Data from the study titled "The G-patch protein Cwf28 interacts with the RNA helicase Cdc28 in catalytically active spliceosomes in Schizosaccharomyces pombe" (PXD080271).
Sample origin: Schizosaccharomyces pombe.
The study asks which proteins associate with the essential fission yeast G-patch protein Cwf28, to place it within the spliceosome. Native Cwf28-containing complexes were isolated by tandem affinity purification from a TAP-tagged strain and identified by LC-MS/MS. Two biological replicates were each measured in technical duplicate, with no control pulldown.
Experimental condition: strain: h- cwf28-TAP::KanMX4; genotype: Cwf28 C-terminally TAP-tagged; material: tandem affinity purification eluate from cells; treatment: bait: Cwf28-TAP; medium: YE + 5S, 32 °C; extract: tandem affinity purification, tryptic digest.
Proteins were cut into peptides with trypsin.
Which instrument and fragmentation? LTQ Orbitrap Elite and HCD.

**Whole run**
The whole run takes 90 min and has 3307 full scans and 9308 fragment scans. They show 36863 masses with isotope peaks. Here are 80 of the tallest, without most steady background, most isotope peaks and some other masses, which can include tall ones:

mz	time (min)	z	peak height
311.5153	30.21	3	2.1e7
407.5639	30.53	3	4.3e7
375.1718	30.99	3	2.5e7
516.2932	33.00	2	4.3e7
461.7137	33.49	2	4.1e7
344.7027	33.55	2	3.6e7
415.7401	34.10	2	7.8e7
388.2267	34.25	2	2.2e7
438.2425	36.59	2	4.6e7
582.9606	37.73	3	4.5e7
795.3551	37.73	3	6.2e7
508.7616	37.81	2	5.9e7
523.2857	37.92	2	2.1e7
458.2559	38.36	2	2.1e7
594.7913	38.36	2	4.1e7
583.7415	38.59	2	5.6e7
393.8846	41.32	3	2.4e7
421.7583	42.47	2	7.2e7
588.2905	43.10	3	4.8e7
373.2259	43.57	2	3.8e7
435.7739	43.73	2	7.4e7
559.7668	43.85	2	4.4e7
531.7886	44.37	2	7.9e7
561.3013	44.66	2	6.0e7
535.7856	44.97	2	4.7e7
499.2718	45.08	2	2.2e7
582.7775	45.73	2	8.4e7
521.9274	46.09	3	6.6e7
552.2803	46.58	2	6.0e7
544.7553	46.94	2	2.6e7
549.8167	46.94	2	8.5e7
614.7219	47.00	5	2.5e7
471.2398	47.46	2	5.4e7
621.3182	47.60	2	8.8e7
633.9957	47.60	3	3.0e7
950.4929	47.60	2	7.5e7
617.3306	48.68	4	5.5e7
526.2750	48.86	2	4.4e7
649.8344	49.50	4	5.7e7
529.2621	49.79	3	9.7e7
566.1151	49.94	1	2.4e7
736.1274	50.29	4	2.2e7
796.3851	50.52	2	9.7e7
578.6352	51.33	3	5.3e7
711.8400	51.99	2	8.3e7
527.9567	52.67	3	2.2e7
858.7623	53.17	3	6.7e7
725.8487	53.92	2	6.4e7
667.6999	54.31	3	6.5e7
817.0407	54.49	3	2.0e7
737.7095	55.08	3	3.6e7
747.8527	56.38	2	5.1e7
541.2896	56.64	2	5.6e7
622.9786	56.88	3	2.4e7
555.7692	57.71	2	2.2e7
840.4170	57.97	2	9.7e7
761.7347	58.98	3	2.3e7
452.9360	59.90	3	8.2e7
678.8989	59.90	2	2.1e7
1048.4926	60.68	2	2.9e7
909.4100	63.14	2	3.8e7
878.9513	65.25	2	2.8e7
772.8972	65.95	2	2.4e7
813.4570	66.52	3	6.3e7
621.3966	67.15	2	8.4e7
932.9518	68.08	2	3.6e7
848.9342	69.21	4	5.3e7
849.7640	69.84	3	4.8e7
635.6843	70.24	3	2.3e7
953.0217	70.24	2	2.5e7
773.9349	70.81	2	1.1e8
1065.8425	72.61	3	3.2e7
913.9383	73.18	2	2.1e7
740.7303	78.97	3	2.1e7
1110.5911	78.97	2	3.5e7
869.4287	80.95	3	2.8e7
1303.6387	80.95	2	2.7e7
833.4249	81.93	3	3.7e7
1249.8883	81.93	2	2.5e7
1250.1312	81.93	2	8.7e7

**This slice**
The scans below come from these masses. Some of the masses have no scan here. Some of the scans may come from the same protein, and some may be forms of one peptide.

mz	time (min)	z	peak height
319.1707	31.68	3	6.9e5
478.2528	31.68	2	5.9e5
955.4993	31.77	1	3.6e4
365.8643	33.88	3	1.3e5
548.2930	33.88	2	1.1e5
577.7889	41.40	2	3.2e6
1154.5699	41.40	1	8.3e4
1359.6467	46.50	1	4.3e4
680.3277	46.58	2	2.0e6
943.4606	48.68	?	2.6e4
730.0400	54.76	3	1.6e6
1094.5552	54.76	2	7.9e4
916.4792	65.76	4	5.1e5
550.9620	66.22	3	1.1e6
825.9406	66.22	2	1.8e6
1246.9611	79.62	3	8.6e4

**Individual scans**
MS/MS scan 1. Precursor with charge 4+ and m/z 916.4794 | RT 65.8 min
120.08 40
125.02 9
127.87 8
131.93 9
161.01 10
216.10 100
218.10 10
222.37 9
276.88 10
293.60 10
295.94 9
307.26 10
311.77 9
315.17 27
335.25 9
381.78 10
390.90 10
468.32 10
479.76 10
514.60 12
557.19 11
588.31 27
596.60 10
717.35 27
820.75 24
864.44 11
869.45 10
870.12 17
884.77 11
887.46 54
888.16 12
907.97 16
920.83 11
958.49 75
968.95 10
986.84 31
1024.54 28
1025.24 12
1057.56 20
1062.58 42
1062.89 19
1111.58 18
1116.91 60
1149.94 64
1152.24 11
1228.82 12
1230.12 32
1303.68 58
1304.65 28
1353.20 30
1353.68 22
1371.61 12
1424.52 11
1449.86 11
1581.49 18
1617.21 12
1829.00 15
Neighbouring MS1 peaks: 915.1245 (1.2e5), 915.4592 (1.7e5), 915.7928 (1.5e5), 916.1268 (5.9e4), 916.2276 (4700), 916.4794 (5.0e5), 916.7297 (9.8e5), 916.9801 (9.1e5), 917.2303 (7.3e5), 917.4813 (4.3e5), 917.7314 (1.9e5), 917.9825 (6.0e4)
Peak labels: y5 (588.31), y6 (717.35), y8 (887.46), y9 (958.49), y9^2+ (479.76), y10 (1057.56), y28^3+ (986.84), y29^3+ (1024.54), y31^3+ (1116.91), y32^3+ (1149.94), b2 (216.10), b3 (315.17), b23^2+ (1230.12), b24^2+ (1303.68), b24^3+ (869.45), b25^2+ (1353.20), Imm-F (120.08)
Top hit: SQVYNITVAQHITSLAVHPDGNLFVAGLENGELR (highly likely, 90%)

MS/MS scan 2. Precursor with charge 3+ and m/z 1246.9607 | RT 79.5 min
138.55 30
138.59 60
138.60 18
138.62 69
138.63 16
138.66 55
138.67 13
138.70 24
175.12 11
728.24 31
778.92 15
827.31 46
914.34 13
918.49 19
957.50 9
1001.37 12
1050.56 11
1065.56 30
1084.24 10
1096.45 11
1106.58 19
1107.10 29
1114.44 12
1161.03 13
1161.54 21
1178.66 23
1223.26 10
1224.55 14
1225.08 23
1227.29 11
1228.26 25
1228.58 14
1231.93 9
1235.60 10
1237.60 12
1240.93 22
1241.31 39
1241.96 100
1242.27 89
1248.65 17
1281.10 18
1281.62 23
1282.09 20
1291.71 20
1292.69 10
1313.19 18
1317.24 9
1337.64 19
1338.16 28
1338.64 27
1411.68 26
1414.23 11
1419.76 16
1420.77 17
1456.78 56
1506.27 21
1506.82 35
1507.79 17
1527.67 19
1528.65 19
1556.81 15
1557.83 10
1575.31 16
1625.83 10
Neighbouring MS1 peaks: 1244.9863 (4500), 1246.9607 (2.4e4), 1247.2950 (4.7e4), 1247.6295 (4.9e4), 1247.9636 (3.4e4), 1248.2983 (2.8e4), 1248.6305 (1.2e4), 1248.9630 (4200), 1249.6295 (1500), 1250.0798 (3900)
Peak labels: y1 (175.12), y9 (918.49), y10 (1065.56), y11 (1178.66), y12 (1291.71), y13 (1419.76), y14 (1556.81), y14^2+ (778.92), y19^2+ (1106.58), y23^2+ (1313.19), y26^2+ (1456.78), y27^2+ (1506.27), b6 (728.24), b7 (827.31), b8 (914.34), b9 (1001.37), b10 (1114.44), b14 (1527.67), b21^2+ (1224.55), b22^2+ (1281.10), b23^2+ (1337.64), b10-H2O (1096.45), p-H2O^3+ (1240.93), y13 13C (1420.77)
Top hit: C(+57.02)MSQ(-17.03)THVSSISNLVWLNELHQLLFSTSNGAILR (less likely, 35%)

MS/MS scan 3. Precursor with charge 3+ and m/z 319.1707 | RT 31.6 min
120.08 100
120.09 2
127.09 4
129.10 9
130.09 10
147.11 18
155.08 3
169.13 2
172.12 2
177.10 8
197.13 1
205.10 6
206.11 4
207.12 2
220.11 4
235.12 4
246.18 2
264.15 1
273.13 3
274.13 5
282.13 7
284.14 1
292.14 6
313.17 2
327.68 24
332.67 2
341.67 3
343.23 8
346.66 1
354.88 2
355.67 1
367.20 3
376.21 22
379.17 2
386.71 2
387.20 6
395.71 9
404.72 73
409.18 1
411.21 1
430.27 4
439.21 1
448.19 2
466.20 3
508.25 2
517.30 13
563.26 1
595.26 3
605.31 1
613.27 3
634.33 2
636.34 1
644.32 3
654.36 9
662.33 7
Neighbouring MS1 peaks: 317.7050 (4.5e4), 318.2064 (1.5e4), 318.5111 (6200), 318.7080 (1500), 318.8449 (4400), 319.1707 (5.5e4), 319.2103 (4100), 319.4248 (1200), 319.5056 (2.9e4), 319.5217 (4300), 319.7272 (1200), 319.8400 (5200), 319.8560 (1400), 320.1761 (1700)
Peak labels: y1 (147.11), y2 (246.18), y3 (343.23), y3^2+ (172.12), y4 (430.27), y5 (517.30), y6 (654.36), y6^2+ (327.68), y7^2+ (376.21), y8^2+ (404.72), b2 (205.10), b4 (439.21), b4^2+ (220.11), b6 (613.27), b7^2+ (355.67), y1-H2O (129.10), y1-NH3 (130.09), y4-NH3^2+ (207.12), y6-H2O (636.34), y7-H2O^2+ (367.20), y8-H2O^2+ (395.71), b3-H2O (284.14), b6-H2O (595.26), b7-H2O^2+ (346.66), a2 (177.10), a4 (411.21), p-H2O^3+ (313.17), int GP-CO (127.09), int GP (155.08), int PV-CO (169.13), int PV (197.13), int PH (235.12), int GPH (292.14), int GPHS (379.17), int PHSS (409.18), int PHSSPV (605.31), Imm-F (120.08)
Top hit: FGPHSSPVK (almost certain, 99%)

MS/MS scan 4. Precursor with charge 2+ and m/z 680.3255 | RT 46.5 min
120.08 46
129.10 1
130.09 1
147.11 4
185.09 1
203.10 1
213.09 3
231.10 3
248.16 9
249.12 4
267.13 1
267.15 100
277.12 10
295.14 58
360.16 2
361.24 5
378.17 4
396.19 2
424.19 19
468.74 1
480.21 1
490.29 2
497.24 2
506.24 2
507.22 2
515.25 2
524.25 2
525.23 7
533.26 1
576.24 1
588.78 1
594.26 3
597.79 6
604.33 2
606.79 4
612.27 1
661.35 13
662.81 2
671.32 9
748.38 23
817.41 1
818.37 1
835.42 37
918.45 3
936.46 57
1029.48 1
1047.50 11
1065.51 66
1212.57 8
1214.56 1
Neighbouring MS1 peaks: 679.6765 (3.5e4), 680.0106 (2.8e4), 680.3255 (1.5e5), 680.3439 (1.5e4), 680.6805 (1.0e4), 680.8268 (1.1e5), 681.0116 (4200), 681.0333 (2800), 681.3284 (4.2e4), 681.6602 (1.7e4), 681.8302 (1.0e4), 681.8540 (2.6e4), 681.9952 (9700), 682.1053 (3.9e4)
Peak labels: y1 (147.11), y2 (248.16), y3 (361.24), y4 (490.29), y5 (604.33), y6 (661.35), y7 (748.38), y8 (835.42), y9 (936.46), y9^2+ (468.74), y10 (1065.51), y10^2+ (533.26), y11 (1212.57), y11^2+ (606.79), b2 (295.14), b3 (424.19), b4 (525.23), b5 (612.27), y1-H2O (129.10), y1-NH3 (130.09), y8-H2O (817.41), y9-H2O (918.45), y10-H2O (1047.50), y10-H2O^2+ (524.25), y11-H2O^2+ (597.79), b4-H2O (507.22), b5-H2O (594.26), a2 (267.15), a3 (396.19), a4 (497.24), p-H2O^2+ (671.32), int ET-CO (203.10), int ET-H2O (213.09), int ET (231.10), int FE-CO (249.12), int FE (277.12), int FET-H2O (360.16), int FET (378.17), Imm-F (120.08)
Top hit: FFETSSGNELTK (almost certain, 99%)

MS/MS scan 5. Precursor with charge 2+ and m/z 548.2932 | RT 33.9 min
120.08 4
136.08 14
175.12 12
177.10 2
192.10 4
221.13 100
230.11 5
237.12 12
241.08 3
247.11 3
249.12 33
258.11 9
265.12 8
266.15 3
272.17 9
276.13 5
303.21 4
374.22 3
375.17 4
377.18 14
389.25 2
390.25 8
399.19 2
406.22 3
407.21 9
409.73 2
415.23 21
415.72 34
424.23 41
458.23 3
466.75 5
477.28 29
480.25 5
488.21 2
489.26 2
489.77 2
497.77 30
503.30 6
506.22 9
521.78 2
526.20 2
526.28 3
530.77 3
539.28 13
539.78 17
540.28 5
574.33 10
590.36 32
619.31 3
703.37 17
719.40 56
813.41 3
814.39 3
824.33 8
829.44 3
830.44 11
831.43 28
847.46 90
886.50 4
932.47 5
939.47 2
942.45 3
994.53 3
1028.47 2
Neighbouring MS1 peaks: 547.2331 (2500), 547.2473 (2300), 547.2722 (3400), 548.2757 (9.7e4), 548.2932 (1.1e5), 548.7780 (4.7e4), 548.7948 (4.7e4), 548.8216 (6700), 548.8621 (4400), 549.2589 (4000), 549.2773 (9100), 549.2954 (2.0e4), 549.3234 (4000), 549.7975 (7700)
Peak labels: y1 (175.12), y2 (303.21), y3 (390.25), y4 (477.28), y5 (590.36), y6 (719.40), y7 (847.46), y7^2+ (424.23), y8 (994.53), y8^2+ (497.77), b2 (249.12), b3 (377.18), b4 (506.22), b5 (619.31), y7-NH3 (830.44), y7-H2O^2+ (415.23), y7-NH3^2+ (415.72), y8-NH3^2+ (489.26), b4-H2O (488.21), a2 (221.13), p-NH3^2+ (539.78), int QE-CO (230.11), int QE (258.11), int FQ (276.13), int QELS (458.23), Imm-F (120.08)
Top hit: TFQELSSKR (almost certain, 99%)
Likely also present: YTQEANTLR, charge 2, m/z 548.27; its peaks: b2 (265.12), y3 (389.25), y4 (503.30), y5 (574.33), y6 (703.37), y7 (831.43)

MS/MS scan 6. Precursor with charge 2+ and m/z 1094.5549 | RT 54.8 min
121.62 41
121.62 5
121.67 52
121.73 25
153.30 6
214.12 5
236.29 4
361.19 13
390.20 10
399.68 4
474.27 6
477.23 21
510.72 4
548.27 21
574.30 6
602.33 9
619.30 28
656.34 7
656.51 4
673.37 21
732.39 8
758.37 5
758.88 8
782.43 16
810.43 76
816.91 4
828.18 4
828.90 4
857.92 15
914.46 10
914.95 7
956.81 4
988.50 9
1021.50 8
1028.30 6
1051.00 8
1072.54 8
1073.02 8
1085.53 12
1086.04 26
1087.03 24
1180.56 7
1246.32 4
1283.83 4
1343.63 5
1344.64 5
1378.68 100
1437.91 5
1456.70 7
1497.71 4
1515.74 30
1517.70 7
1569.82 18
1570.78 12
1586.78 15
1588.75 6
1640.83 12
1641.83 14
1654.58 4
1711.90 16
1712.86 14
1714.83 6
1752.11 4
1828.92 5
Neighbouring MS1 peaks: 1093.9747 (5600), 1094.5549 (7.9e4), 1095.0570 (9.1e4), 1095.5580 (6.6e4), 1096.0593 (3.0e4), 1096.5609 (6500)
Peak labels: y3 (390.20), y4 (477.23), y5 (548.27), y6 (619.30), y7 (732.39), y13 (1378.68), y14 (1515.74), y14^2+ (758.37), y15 (1586.78), y16 (1714.83), y16^2+ (857.92), y17^2+ (914.46), b2 (214.12), b3 (361.19), b4 (474.27), b5 (602.33), b6 (673.37), b7 (810.43), b11 (1180.56), b12 (1343.63), b13 (1456.70), b14 (1569.82), b15 (1640.83), b16 (1711.90), b19^2+ (1021.50), y14-H2O (1497.71), b6-NH3 (656.34), a7 (782.43), p-H2O^2+ (1085.53), p-NH3^2+ (1086.04), b12 13C (1344.64), b15 13C (1641.83)
Top hit: VNFLQAHPSGEYLLAASNEK (almost certain, 99%)

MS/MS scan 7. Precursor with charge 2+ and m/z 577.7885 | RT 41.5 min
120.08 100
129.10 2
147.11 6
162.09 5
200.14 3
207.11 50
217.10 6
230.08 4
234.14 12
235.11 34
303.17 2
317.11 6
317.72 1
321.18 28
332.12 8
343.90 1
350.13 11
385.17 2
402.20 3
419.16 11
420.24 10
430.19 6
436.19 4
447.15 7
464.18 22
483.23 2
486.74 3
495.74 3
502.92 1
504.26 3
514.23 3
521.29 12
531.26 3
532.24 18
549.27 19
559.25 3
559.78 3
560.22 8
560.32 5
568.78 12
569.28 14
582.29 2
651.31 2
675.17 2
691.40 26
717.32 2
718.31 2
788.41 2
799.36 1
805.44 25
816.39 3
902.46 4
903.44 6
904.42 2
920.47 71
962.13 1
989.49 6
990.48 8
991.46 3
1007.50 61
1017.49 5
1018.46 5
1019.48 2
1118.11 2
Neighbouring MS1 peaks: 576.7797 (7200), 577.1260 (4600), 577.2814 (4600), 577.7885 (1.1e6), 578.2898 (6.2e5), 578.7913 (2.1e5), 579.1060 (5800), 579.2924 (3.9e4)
Peak labels: y1 (147.11), y2 (234.14), y3 (321.18), y4 (420.24), y5 (521.29), y7 (691.40), y8 (805.44), y9 (920.47), y10 (1007.50), y10^2+ (504.26), b2 (235.11), b3 (350.13), b4 (464.18), y1-H2O (129.10), y3-H2O (303.17), y8-NH3 (788.41), y9-H2O (902.46), y9-NH3 (903.44), y10-H2O (989.49), y10-NH3 (990.48), y10-NH3^2+ (495.74), b2-H2O (217.10), b3-H2O (332.12), b4-NH3 (447.15), b5-H2O (559.25), b7-H2O (717.32), b7-NH3 (718.31), b8-H2O (816.39), a2 (207.11), a4 (436.19), p-H2O^2+ (568.78), p-NH3^2+ (569.28), int DN (230.08), int SDN (317.11), int SDNI (430.19), Imm-F (120.08)
Top hit: FSDNIGTVSSK (almost certain, 99%)

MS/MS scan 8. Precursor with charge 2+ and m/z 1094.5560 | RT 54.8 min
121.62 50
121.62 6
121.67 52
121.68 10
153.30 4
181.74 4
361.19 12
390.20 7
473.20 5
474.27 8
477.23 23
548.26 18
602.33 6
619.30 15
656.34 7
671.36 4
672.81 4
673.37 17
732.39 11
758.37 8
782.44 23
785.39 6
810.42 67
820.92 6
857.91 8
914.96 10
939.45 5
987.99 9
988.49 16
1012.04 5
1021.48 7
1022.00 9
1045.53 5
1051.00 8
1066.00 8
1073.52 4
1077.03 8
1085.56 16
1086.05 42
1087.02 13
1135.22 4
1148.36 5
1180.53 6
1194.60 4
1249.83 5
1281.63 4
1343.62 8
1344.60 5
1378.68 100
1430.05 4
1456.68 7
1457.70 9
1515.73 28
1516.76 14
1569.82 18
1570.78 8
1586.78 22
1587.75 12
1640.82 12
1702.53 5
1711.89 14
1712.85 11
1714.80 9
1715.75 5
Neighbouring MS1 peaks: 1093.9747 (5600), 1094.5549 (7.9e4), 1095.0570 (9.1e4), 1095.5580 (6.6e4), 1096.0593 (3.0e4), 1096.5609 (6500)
Same precursor as scan 6 and at about the same time. Recurring here: that scan's y5, y6, y7, y13, y14, y14^2+, y15 and y16^2+.
Peak labels: y3 (390.20), y4 (477.23), y5 (548.26), y6 (619.30), y7 (732.39), y11 (1194.60), y12 (1281.63), y13 (1378.68), y14 (1515.73), y14^2+ (758.37), y15 (1586.78), y16^2+ (857.91), y18^2+ (987.99), b3 (361.19), b4 (474.27), b5 (602.33), b6 (673.37), b7 (810.42), b12 (1343.62), b14 (1569.82), b15 (1640.82), b15^2+ (820.92), b16 (1711.89), y15-NH3^2+ (785.39), b6-NH3 (656.34), p-H2O^2+ (1085.56), p-NH3^2+ (1086.05), y18^2+ 13C (988.49)
Top hit: VNFLQAHPSGEYLLAASNEK (almost certain, 99%)

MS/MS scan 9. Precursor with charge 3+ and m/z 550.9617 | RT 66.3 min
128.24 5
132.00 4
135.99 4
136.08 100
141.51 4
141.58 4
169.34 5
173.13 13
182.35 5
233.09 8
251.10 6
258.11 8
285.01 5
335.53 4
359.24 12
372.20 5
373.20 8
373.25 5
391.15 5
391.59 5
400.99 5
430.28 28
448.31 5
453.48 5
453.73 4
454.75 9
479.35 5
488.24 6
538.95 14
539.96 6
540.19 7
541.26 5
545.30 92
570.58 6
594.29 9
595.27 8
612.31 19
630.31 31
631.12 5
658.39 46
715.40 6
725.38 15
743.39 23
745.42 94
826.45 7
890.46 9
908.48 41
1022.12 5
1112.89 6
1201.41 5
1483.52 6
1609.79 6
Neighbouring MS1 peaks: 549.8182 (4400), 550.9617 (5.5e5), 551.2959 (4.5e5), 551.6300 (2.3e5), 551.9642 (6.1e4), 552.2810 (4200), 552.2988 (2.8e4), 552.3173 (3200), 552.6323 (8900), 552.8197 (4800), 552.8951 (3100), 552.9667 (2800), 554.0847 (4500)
Peak labels: y3 (359.24), y4 (430.28), y5 (545.30), y6 (658.39), y7 (745.42), y8 (908.48), y8^2+ (454.75), b2 (258.11), b6 (630.31), b7 (743.39), b5-H2O (541.26), b6-H2O (612.31), a7 (715.40), int YS-H2O (233.09), int YS (251.10), Imm-Y (136.08)
Top hit: QELSTALYSLDAALR (almost certain, 99%)

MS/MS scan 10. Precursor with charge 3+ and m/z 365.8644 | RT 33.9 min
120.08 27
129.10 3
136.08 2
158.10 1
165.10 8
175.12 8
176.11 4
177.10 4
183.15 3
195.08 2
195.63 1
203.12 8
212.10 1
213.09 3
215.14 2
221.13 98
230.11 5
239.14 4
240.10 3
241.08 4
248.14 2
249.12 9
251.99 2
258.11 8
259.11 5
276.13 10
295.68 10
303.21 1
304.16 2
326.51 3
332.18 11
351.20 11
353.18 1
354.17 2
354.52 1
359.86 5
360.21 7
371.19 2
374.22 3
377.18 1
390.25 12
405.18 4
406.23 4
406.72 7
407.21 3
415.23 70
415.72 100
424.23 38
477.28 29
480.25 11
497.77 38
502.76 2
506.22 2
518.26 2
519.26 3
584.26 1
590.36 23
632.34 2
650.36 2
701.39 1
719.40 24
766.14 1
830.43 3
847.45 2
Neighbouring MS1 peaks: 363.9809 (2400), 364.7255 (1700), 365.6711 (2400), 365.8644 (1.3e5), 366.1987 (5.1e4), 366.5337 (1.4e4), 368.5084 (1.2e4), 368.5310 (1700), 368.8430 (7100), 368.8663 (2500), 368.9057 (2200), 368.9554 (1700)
The same neutral mass as scan 5, in a different charge state and at about the same time. Shared peaks include that scan's y2, y3, y4, y5, y6, y7, y7^2+ and y8^2+.
Peak labels: y1 (175.12), y2 (303.21), y3 (390.25), y3^2+ (195.63), y4 (477.28), y4^2+ (239.14), y5 (590.36), y5^2+ (295.68), y6 (719.40), y6^2+ (360.21), y7 (847.45), y7^2+ (424.23), y8^2+ (497.77), y8^3+ (332.18), b2 (249.12), b3 (377.18), b4 (506.22), y6-H2O (701.39), y6-H2O^2+ (351.20), y7-NH3 (830.43), y7-H2O^2+ (415.23), y7-NH3^2+ (415.72), a2 (221.13), p-H2O^3+ (359.86), int QE-CO (230.11), int QE-H2O (240.10), int FQ-CO (248.14), int QE (258.11), int FQ (276.13), int QEL-H2O (353.18), int QEL (371.19), int FQE (405.18), Imm-F (120.08)
Top hit: TFQELSSKR (almost certain, 99%)

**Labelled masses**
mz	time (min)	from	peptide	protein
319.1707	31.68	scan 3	FGPHSSPVK	prp19
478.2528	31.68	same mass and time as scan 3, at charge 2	FGPHSSPVK	prp19
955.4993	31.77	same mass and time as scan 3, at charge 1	FGPHSSPVK	prp19
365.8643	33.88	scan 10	TFQELSSKR	prp19
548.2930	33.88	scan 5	TFQELSSKR	prp19
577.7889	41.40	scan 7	FSDNIGTVSSK	prp19
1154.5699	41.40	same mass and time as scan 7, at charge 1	FSDNIGTVSSK	prp19
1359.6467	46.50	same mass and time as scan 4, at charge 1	FFETSSGNELTK	prp19
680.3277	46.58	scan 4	FFETSSGNELTK	prp19
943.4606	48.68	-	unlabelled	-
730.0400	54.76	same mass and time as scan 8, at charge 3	VNFLQAHPSGEYLLAASNEK	prp19
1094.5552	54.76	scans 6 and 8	VNFLQAHPSGEYLLAASNEK	prp19
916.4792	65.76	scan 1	SQVYNITVAQHITSLAVHPDGNLFVAGLENGELR	prp19
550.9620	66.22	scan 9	QELSTALYSLDAALR	prp19
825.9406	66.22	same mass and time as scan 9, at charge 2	QELSTALYSLDAALR	prp19
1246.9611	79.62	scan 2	C(+57.02)MSQ(-17.03)THVSSISNLVWLNELHQLLFSTSNGAILR (only a guess)	prp19, if the peptide is right

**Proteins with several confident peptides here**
- Scans 1, 3, 4, 5, 6, 7, 8, 9 and 10: 7 peptides of Pre-mRNA-processing factor 19 (prp19, O14011). These scans cover residues 99-113, 132-142, 169-177, 298-317 and 325-379 of its 488 residues. Scan 2 may belong here too.